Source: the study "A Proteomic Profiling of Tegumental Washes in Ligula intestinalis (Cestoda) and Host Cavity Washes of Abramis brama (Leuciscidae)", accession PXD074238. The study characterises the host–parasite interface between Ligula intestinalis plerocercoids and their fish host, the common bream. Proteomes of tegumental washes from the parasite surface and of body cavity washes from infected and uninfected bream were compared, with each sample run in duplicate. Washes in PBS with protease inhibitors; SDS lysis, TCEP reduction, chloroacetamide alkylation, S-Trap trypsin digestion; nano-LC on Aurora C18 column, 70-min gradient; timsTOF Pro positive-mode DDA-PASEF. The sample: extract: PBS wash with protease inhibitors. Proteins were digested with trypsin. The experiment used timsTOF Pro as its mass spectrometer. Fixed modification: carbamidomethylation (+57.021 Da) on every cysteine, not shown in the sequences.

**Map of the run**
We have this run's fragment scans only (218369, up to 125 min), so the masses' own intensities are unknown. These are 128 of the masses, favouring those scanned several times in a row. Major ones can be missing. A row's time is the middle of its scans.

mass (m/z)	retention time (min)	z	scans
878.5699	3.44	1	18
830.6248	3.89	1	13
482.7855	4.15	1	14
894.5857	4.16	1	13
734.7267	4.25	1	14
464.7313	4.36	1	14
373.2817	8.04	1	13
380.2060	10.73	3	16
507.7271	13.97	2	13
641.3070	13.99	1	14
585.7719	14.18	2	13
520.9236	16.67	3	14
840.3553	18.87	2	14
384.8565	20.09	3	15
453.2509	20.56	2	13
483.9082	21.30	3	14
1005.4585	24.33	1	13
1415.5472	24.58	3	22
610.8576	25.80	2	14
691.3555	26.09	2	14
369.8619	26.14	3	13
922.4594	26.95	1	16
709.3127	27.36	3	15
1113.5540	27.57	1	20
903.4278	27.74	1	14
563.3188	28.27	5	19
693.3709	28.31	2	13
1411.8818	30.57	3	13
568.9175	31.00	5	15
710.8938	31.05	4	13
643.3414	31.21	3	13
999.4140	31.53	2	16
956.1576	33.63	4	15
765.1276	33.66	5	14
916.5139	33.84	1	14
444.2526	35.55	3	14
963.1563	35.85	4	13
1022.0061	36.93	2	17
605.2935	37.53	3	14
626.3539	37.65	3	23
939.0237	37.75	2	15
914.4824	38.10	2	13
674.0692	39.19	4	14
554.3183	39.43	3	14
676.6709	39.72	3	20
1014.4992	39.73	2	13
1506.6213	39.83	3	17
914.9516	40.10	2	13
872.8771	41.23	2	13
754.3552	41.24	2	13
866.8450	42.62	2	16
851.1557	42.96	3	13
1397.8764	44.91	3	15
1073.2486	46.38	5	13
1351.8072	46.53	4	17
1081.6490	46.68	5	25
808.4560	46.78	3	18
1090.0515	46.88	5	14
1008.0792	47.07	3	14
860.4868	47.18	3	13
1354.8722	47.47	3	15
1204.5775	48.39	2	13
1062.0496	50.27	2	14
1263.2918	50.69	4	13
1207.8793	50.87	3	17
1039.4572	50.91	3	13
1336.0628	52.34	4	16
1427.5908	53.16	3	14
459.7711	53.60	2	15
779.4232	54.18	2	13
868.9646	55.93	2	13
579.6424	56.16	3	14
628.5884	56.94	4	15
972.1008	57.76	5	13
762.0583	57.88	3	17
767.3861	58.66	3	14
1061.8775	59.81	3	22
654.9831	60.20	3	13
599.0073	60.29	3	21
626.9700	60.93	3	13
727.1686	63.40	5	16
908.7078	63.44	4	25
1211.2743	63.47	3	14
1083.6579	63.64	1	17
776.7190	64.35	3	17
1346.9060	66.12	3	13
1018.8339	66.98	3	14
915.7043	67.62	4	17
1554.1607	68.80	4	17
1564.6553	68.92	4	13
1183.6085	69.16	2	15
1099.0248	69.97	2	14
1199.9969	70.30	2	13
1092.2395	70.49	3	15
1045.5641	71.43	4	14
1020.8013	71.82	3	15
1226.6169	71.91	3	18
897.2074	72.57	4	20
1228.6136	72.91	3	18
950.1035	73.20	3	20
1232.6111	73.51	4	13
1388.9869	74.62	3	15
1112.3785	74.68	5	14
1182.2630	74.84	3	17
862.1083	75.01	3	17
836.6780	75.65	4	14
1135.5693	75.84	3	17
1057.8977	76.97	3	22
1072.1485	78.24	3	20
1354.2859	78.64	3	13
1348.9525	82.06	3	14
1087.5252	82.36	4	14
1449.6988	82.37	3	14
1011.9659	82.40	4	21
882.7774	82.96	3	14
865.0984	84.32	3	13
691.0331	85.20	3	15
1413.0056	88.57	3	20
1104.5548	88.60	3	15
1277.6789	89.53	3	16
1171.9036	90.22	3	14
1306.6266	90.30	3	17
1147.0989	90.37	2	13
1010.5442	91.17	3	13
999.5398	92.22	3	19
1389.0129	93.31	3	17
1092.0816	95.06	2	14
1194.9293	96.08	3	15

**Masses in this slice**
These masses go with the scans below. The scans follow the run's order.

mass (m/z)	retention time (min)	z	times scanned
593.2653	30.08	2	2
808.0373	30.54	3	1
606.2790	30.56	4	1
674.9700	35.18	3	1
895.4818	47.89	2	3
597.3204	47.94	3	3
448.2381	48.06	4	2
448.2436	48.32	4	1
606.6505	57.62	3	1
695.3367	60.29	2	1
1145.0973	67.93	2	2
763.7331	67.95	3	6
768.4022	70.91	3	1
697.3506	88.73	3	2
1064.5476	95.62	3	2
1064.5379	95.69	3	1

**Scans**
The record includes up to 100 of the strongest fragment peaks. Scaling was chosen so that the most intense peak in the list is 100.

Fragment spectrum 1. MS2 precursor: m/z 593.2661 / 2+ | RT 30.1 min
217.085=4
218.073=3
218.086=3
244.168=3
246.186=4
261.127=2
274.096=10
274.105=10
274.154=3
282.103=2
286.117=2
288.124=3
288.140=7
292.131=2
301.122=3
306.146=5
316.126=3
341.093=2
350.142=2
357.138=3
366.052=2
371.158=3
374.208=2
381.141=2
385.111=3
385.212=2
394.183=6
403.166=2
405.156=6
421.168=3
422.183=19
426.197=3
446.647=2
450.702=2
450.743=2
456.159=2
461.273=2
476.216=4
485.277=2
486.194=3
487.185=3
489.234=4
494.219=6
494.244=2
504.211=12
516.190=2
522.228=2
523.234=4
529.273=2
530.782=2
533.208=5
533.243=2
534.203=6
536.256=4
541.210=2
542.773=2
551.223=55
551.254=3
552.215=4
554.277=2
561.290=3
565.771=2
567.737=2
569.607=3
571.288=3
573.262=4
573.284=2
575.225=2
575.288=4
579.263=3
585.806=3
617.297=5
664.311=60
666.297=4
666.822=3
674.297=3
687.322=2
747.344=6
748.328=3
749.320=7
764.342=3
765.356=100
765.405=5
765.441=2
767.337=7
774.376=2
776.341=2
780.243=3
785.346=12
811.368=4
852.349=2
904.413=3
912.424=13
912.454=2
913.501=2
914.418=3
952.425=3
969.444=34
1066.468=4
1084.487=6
Plausible peptides:
1) TDGFTIESCR [very strong, 99%]
Labelled peaks: b2 = 217.085, b3 = 274.105, internal GFT = 306.146, b4-H2O = 403.166, y3-NH3 = 405.156, b4 = 421.168, y3 = 422.183, y8-H2O(2+) = 476.216, b5-H2O = 504.211, b5 = 522.228, y4-H2O = 533.208, y4-NH3 = 534.203, y4 = 551.223, b6-H2O = 617.297, y5 = 664.311, y6-H2O = 747.344, y6-NH3 = 748.328, b7 = 764.342, y6 = 765.356, y7 = 912.424, y8-NH3 = 952.425, y8 = 969.444, y9-H2O = 1066.468, y9 = 1084.487

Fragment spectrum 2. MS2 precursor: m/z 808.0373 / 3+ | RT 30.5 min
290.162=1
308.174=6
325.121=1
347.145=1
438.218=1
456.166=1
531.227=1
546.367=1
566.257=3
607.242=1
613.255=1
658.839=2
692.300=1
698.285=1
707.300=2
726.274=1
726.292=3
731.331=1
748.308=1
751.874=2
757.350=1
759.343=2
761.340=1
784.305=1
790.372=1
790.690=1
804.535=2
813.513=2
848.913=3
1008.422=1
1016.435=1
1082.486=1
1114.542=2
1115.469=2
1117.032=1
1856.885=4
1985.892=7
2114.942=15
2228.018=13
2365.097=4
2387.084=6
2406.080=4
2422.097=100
Plausible peptides:
1) GHIEECGHWTQMERPAELNK [strong, 90%]
Labelled peaks: b3-H2O = 290.162, b3 = 308.174, b5 = 566.257, y11(2+) = 658.839, b6 = 726.292, y12(2+) = 751.874, y14(2+) = 848.913, b17-NH3(2+) = 1016.435, y15 = 1856.885, y16 = 1985.892, y17 = 2114.942, y18 = 2228.018, y19 = 2365.097, parent = 2422.097

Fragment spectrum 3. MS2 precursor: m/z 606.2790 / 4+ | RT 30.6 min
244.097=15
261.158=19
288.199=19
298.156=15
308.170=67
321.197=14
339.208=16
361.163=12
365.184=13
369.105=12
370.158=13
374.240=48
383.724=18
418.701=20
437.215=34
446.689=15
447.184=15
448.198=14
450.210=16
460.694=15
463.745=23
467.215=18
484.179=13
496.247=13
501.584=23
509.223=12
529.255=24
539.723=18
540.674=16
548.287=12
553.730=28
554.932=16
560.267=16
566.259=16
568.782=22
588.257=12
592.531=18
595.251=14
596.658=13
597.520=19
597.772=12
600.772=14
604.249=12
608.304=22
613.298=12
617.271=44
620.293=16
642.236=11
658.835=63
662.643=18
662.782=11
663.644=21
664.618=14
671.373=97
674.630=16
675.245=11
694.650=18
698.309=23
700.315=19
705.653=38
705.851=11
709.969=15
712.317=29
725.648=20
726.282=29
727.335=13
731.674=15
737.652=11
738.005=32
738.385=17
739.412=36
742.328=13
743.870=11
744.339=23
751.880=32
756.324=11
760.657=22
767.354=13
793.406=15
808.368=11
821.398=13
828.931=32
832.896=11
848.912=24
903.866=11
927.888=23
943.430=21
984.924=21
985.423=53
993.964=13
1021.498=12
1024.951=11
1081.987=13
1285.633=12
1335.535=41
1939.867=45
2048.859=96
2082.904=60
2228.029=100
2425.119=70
The same neutral mass as scan 2, in a different charge state and at about the same time. Recurring here: that scan's b3, b5, b6, y11(2+), y12(2+), y14(2+) and y18.
Plausible peptides:
1) GHIEECGHWTQMERPAELNK [very strong, 99%]
Labelled peaks: y2 = 261.158, b3 = 308.170, y3 = 374.240, b4 = 437.215, b8(2+) = 460.694, y12(3+) = 501.584, b9(2+) = 553.730, b5 = 566.259, b10-H2O(2+) = 595.251, b10(2+) = 604.249, y10(2+) = 608.304, y11(2+) = 658.835, y16(3+) = 662.643, y6 = 671.373, y17(3+) = 705.653, b6 = 726.282, y12(2+) = 751.880, y14(2+) = 848.912, y16-NH3(2+) = 984.924, b17(2+) = 1024.951, b11 = 1335.535, b17 = 2048.859, y18 = 2228.029

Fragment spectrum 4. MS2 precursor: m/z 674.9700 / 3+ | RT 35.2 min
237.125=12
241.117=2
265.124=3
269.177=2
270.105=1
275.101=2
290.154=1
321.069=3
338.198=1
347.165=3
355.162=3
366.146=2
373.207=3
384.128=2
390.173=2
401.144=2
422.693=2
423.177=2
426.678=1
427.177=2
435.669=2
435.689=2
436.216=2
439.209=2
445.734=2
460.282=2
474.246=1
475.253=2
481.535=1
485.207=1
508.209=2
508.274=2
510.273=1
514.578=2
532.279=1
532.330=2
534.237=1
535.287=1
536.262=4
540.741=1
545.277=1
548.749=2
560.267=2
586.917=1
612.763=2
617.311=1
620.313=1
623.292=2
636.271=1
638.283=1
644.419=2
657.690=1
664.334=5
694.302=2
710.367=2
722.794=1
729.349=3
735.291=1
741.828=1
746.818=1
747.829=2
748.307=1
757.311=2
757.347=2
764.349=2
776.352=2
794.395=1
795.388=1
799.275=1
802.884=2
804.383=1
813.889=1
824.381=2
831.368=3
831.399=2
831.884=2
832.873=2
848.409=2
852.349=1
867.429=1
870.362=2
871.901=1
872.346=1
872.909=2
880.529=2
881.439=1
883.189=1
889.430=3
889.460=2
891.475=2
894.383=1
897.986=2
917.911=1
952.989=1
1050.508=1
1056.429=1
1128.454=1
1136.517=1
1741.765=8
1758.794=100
Plausible peptides:
1) TYPGLMHSSCPQEMSAVK [very weak, 30%]
Labelled peaks: a2 = 237.125, internal PQE = 355.162, y8-H2O(2+) = 436.216, internal GLMH = 439.209, b5 = 532.279, y5 = 535.287, internal PGLMH = 536.262, internal PGLMHS = 623.292, y6 = 664.334, y15(2+) = 831.368, y8 = 889.430, y10 = 1136.517, y16-NH3 = 1741.765, y16 = 1758.794

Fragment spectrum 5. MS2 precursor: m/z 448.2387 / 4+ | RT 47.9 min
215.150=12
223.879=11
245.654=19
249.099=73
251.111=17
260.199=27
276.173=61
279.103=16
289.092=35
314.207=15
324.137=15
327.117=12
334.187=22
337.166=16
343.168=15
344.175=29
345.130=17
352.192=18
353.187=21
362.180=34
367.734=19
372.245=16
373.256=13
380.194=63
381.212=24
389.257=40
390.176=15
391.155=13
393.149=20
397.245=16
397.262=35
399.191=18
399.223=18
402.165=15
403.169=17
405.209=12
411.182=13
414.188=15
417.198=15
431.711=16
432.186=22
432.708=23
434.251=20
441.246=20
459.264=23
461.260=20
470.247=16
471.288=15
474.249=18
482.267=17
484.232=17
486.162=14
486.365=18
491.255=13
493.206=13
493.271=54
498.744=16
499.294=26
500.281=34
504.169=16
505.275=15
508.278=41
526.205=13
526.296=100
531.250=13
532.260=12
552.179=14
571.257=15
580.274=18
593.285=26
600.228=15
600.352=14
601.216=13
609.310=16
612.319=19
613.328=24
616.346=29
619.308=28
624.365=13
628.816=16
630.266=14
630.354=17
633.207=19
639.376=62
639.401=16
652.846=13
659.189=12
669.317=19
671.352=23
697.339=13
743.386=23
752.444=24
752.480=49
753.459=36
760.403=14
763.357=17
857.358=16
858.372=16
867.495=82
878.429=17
Plausible peptides:
1) FKLEQNYDLIEHLK [very strong, 99%]
Labelled peaks: y2 = 260.199, b2 = 276.173, y6-H2O(2+) = 367.734, internal IEH = 380.194, b3 = 389.257, y3 = 397.262, y7(2+) = 434.251, b4-H2O = 500.281, y4 = 526.296, y5 = 639.376, b6-NH3 = 743.386, y6 = 752.480, b6 = 760.403, y7 = 867.495

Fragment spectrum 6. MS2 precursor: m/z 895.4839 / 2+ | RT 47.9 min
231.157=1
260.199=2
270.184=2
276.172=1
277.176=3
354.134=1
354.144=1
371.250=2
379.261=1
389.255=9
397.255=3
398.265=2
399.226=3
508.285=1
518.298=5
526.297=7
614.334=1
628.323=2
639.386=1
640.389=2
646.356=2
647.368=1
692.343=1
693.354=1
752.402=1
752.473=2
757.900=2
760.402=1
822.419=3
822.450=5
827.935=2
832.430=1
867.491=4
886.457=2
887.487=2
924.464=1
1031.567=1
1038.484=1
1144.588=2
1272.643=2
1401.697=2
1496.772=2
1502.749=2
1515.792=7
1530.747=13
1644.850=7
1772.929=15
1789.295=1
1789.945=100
The same neutral mass as scan 5, in a different charge state and at about the same time. Recurring here: that scan's b3, b6, y2, y3, y4, y5, y6 and y7.
Plausible peptides:
1) FKLEQNYDLIEHLK [very strong, 99%]
Labelled peaks: y2 = 260.199, b2 = 276.172, b3-H2O = 371.250, b3 = 389.255, y3 = 397.255, y4-H2O = 508.285, b4 = 518.298, y4 = 526.297, y10-NH3(2+) = 628.323, y5 = 639.386, b5 = 646.356, y11-H2O(2+) = 692.343, y6 = 752.473, y12(2+) = 757.900, b6 = 760.402, b13(2+) = 822.419, y7 = 867.491, parent-H2O(2+) = 886.457, b8 = 1038.484, y9 = 1144.588, y10 = 1272.643, y11 = 1401.697, y12-H2O = 1496.772, b12 = 1530.747, parent = 1789.945

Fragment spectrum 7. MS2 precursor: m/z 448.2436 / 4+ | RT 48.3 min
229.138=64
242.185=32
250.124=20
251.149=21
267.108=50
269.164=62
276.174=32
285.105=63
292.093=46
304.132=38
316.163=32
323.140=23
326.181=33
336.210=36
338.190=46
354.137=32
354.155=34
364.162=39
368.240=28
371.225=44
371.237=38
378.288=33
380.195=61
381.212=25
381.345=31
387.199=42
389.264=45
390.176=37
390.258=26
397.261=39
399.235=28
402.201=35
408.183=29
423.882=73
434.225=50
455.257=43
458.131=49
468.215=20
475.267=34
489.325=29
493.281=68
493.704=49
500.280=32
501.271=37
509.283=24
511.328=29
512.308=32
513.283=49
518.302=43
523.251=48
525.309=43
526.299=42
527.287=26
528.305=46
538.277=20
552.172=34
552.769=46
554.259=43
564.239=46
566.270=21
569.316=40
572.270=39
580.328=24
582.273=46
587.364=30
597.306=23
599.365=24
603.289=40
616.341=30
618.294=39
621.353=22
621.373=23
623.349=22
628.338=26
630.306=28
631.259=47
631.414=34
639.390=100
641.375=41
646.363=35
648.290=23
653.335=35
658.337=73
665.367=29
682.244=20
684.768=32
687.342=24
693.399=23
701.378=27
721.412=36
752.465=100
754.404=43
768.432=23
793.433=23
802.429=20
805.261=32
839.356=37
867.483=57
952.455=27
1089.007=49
Same neutral mass as scan 6, at another charge and at about the same time. The peaks in common include scan 6's b2, b3, b4, b5, y3, y4, y5 and y6.
Plausible peptides:
1) FKLEQNYDLIEHLK [very strong, 99%]
Labelled peaks: b2 = 276.174, b3 = 389.264, y3 = 397.261, b4-NH3 = 501.271, y4-NH3 = 509.283, b4 = 518.302, y4 = 526.299, y5-H2O = 621.373, b5-H2O = 628.338, y5 = 639.390, b5 = 646.363, y6 = 752.465

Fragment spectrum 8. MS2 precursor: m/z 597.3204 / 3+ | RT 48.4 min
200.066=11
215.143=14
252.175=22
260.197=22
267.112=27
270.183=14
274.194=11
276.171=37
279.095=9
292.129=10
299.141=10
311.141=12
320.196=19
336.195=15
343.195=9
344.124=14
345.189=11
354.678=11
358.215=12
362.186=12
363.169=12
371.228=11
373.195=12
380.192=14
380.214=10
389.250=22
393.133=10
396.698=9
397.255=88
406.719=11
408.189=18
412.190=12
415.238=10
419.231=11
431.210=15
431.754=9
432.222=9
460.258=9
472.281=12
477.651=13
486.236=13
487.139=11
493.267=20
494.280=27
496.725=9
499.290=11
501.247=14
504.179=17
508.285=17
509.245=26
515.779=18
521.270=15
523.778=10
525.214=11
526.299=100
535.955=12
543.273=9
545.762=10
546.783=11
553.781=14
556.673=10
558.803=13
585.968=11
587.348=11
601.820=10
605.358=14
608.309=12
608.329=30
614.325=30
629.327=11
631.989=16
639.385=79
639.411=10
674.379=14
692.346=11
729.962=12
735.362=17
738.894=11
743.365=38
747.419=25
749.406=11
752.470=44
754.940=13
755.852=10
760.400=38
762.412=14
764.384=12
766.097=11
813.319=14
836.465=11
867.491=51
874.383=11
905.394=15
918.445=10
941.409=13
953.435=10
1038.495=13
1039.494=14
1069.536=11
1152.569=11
Same neutral mass as scan 7, in a different charge state and at about the same time. The peaks in common include that scan's b2, y3, y4, y5 and y6.
Plausible peptides:
1) FKLEQNYDLIEHLK [very strong, 99%]
Labelled peaks: y2 = 260.197, b2 = 276.171, y5(2+) = 320.196, internal KLE = 371.228, internal IEH = 380.192, b3 = 389.250, y3 = 397.255, internal KLEQ = 499.290, y4-H2O = 508.285, y8(2+) = 515.779, y4 = 526.299, b5-NH3 = 629.327, y5 = 639.385, y11-H2O(2+) = 692.346, b6-NH3 = 743.365, y6 = 752.470, b6 = 760.400, y7 = 867.491, b8 = 1038.495, b8 iso1 = 1039.494

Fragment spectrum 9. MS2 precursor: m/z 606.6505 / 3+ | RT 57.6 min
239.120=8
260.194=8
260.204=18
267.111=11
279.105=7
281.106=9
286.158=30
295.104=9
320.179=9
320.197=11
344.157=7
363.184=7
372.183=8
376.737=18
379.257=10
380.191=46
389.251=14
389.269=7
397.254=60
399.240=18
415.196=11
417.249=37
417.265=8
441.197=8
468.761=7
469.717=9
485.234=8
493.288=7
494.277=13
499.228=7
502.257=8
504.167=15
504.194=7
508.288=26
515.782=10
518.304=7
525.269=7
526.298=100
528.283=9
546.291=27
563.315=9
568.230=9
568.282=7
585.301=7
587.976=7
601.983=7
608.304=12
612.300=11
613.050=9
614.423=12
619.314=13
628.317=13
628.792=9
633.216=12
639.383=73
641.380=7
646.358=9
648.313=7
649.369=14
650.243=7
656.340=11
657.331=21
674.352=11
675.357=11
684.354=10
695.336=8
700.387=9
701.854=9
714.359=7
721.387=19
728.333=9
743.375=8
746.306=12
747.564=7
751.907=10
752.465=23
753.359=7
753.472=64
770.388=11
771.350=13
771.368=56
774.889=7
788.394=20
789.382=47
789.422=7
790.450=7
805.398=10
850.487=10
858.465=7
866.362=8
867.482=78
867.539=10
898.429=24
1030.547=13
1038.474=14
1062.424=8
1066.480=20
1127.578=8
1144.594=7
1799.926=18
Relative to scan 6, the neutral mass is about 27.98 Da heavier. The peaks in common include that scan's y2, y3, y4, y5, y6, y7 and y9. Shifted by that mass: that scan's b6 to 788.394, b8 to 1066.480.
Plausible peptides:
1) [Formyl]-FKLEQNYDLIEHLK [strong, 85%]
Labelled peaks: y2 = 260.194, internal EH = 267.111, b2-H2O = 286.158, y5(2+) = 320.197, y6(2+) = 376.737, internal IEH = 380.191, a3 = 389.251, y3 = 397.254, b3-H2O = 399.240, b3 = 417.249, internal LEQN = 485.234, y4-H2O = 508.288, y8(2+) = 515.782, y4 = 526.298, b4-H2O = 528.283, b4 = 546.291, y10-NH3(2+) = 628.317, y5 = 639.383, a5 = 646.358, b5-H2O = 656.340, b5-NH3 = 657.331, b5 = 674.352, y6 = 752.465, b6-H2O = 770.388, b6-NH3 = 771.368, b6 = 788.394, y7 = 867.482, y8 = 1030.547, b8 = 1066.480, y9-NH3 = 1127.578, y9 = 1144.594

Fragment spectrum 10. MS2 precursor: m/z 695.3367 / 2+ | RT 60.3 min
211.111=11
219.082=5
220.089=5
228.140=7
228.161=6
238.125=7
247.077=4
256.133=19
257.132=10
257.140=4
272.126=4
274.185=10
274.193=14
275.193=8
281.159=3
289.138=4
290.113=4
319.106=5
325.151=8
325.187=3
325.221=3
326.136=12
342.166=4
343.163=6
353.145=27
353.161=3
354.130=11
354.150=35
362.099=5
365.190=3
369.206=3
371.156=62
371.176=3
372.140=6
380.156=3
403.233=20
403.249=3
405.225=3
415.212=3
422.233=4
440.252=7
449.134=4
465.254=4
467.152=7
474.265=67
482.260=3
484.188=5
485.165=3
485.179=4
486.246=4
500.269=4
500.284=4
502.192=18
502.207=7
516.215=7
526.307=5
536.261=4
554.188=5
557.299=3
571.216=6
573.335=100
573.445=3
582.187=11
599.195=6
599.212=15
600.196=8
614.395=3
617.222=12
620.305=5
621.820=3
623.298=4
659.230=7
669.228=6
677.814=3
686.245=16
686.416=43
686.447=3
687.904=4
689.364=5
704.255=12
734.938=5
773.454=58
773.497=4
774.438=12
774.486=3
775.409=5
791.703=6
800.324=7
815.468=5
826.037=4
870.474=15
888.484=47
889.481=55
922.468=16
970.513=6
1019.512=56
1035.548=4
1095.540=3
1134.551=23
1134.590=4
Plausible peptides:
1) [Formyl]-NLDMDSIVAEVR [weak, 60%]
Labelled peaks: b2 = 256.133, y2 = 274.185, a3 = 343.163, b3-H2O = 353.145, b3-NH3 = 354.130, internal DMD = 362.099, b3 = 371.156, y3 = 403.233, internal DMDS = 449.134, y4 = 474.265, b4-H2O = 484.188, b4-NH3 = 485.165, b4 = 502.192, y5 = 573.335, b5-H2O = 599.212, b5-NH3 = 600.196, b5 = 617.222, b6-H2O = 686.245, y6 = 686.416, b6 = 704.255, y7 = 773.454, b7-NH3 = 800.324, y8-H2O = 870.474, y8 = 888.484, y9 = 1019.512, y10 = 1134.551

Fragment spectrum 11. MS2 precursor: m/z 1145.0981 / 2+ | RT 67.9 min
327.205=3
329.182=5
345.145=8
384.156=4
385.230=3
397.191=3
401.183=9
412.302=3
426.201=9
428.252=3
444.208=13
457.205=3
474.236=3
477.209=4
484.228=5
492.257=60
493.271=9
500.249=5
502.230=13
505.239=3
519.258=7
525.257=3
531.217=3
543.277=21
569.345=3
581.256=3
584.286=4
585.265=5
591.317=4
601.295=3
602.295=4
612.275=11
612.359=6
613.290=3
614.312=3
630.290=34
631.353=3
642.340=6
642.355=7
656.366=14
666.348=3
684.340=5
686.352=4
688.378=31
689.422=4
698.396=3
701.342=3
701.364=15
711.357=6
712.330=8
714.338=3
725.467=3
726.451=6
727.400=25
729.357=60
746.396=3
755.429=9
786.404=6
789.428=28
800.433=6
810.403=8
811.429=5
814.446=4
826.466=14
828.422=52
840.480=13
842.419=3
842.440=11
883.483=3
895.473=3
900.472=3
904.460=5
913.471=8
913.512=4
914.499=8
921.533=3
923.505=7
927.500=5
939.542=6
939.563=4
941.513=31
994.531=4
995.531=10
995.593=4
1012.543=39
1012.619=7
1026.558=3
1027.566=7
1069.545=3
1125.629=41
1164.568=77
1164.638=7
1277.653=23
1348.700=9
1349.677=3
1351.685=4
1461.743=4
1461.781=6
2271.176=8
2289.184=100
Plausible peptides:
1) WVDTQVVLALPYDTPVPGYR [very strong, 99%]
Labelled peaks: internal QVV = 327.205, internal TQV = 329.182, b3 = 401.183, internal TQVV = 428.252, internal VDTQ = 444.208, a4 = 474.236, y4 = 492.257, b4 = 502.230, a5 = 602.295, b5-H2O = 612.275, b5 = 630.290, y6 = 688.378, a6 = 701.364, b6-NH3 = 712.330, b6 = 729.357, y7 = 789.428, a7 = 800.433, b7 = 828.422, y8 = 904.460, a8 = 913.512, b8-H2O = 923.505, b8 = 941.513, b9-H2O = 994.531, b9-NH3 = 995.531, b9 = 1012.543, b10 = 1125.629, y10 = 1164.568, y11 = 1277.653, y12 = 1348.700, y13 = 1461.781, parent = 2289.184

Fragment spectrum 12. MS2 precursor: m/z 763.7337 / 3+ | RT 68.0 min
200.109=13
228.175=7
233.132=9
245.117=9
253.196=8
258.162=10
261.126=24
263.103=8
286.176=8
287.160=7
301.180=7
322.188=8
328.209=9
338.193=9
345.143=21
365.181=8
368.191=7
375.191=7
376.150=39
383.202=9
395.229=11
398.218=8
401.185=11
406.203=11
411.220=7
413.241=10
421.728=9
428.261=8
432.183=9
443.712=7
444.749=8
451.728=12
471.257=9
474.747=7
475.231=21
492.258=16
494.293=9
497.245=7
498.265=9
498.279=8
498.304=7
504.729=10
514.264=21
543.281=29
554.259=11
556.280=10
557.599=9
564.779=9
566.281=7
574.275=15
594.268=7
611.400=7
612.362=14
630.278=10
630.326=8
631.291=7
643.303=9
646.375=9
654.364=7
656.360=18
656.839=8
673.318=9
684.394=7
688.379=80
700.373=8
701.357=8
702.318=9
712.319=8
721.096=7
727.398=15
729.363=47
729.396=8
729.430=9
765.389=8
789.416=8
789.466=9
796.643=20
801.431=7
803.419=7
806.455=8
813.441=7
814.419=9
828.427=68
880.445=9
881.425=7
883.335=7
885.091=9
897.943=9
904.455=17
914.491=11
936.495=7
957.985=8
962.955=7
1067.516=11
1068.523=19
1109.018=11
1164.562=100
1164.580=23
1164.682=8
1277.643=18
The same neutral mass as scan 11, at another charge and at about the same time. Shared peaks include scan 11's b6, b7, y4, y6, y7, y8, y10 and y11.
Plausible peptides:
1) WVDTQVVLALPYDTPVPGYR [very strong, 99%]
Labelled peaks: a2 = 258.162, internal DTQ = 345.143, internal PYD = 376.150, internal TPVP = 395.229, b3 = 401.185, y4-NH3 = 475.231, y4 = 492.258, internal PVPGY = 514.264, y10-NH3(2+) = 574.275, b5 = 630.278, y11-H2O(2+) = 630.326, internal PYDTPV = 673.318, y6 = 688.379, b6-NH3 = 712.319, b6 = 729.363, y7 = 789.416, b7 = 828.427, y8 = 904.455, y17-NH3(2+) = 936.495, y9 = 1067.516, y10 = 1164.562, y11 = 1277.643

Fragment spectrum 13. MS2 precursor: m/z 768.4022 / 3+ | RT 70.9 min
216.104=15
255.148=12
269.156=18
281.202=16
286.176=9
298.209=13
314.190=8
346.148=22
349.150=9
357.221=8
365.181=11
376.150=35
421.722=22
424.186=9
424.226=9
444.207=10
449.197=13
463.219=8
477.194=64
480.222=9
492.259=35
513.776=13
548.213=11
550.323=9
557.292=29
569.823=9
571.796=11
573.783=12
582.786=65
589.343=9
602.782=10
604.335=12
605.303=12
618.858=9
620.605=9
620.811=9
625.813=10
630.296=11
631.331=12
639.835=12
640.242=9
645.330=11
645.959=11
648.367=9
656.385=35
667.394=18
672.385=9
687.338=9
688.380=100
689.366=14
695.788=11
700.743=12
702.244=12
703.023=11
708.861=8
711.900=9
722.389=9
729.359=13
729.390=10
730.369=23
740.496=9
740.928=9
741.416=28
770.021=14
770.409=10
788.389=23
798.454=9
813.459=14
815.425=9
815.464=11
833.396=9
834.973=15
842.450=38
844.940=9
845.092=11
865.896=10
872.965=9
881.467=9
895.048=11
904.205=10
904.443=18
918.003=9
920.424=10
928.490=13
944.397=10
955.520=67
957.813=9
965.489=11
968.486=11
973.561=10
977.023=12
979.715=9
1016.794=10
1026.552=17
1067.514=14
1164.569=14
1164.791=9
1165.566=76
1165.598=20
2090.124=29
Plausible peptides: none found

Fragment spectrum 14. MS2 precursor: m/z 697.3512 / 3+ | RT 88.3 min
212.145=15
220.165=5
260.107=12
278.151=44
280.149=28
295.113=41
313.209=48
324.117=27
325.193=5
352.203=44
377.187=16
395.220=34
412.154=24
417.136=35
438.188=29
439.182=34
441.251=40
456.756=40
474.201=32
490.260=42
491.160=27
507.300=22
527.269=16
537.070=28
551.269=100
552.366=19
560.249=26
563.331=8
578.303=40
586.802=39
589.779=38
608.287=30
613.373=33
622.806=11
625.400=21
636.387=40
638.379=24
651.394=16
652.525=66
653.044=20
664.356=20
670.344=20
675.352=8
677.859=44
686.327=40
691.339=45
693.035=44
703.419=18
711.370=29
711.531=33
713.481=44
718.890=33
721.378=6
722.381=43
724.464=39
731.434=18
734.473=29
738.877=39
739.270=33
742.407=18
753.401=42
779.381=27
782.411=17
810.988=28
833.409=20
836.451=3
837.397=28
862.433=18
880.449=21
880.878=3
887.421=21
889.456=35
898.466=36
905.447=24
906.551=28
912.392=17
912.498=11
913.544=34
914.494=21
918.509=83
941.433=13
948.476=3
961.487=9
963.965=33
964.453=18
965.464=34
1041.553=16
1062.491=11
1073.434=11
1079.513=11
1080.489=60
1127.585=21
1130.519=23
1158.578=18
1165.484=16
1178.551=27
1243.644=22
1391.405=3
Plausible peptides: unidentified

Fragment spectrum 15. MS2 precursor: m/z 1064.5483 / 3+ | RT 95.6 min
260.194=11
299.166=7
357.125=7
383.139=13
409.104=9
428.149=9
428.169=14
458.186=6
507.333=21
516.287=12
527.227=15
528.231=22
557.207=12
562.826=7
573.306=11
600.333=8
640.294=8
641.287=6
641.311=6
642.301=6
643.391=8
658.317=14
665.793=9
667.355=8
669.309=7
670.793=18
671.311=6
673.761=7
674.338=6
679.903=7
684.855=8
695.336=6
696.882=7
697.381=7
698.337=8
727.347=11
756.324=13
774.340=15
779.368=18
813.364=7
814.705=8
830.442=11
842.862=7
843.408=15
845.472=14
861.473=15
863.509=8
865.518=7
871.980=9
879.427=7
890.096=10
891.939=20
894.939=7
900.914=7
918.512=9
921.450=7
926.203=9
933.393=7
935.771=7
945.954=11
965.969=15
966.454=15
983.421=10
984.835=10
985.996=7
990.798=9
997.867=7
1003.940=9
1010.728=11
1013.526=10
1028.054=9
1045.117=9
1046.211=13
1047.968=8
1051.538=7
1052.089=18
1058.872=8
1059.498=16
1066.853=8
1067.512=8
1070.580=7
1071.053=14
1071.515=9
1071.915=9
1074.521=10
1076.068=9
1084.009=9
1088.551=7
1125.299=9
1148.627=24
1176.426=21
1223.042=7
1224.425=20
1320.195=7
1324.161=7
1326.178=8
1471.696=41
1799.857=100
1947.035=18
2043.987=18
Plausible peptides:
1) EPTMDISPETVGTLSQIMLSQAQEVFVLK [weak, 60%]
Labelled peaks: y2 = 260.194, y12(2+) = 696.882, y12(2+) iso1 = 697.381, b7-H2O = 756.324, b7 = 774.340, y7-NH3 = 845.472, parent-NH3(3+) = 1058.872, y10 = 1148.627, b14 = 1471.696, b17 = 1799.857, b19 = 2043.987

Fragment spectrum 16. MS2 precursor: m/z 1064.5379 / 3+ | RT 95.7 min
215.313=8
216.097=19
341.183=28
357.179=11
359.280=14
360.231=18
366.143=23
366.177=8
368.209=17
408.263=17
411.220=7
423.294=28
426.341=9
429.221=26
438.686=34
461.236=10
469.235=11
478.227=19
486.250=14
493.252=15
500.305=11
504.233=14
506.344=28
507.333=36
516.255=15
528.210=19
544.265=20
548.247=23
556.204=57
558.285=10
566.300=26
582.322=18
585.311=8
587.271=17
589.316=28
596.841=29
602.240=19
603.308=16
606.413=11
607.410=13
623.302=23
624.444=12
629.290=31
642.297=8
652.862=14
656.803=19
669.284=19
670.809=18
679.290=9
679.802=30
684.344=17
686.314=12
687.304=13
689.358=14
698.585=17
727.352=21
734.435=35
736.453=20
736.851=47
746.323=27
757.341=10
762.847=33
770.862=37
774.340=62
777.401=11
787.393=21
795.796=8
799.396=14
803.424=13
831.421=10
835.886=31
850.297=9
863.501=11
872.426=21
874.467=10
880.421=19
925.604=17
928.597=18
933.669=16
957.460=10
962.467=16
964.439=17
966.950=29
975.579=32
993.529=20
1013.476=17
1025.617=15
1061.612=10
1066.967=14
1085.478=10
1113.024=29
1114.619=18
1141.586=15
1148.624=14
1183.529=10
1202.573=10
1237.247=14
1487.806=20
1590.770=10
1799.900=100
Plausible peptides:
1) EPTMDISPETVGTLSQIMLSQAQEVFVLK [weak, 60%]
Labelled peaks: y4 = 506.344, b5-H2O = 556.204, y10-NH3(2+) = 566.300, b6-H2O = 669.284, b6 = 687.304, y6 = 734.435, b7 = 774.340, y9 = 1061.612, y10 = 1148.624, y13-H2O = 1487.806, b17 = 1799.900

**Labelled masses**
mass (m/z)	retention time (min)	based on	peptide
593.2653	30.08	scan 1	TDGFTIESCR
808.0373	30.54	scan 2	GHIEECGHWTQMERPAELNK
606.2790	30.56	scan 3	GHIEECGHWTQMERPAELNK
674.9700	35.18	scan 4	TYPGLMHSSCPQEMSAVK (only a guess)
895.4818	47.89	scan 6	FKLEQNYDLIEHLK
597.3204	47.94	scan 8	FKLEQNYDLIEHLK
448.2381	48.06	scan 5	FKLEQNYDLIEHLK
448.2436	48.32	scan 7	FKLEQNYDLIEHLK
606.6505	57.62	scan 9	[Formyl]-FKLEQNYDLIEHLK
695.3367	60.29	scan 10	[Formyl]-NLDMDSIVAEVR (uncertain)
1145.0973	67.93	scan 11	WVDTQVVLALPYDTPVPGYR
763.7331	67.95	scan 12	WVDTQVVLALPYDTPVPGYR
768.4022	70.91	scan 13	unknown
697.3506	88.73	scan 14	unknown
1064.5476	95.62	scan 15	EPTMDISPETVGTLSQIMLSQAQEVFVLK (uncertain)
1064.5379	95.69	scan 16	EPTMDISPETVGTLSQIMLSQAQEVFVLK (uncertain)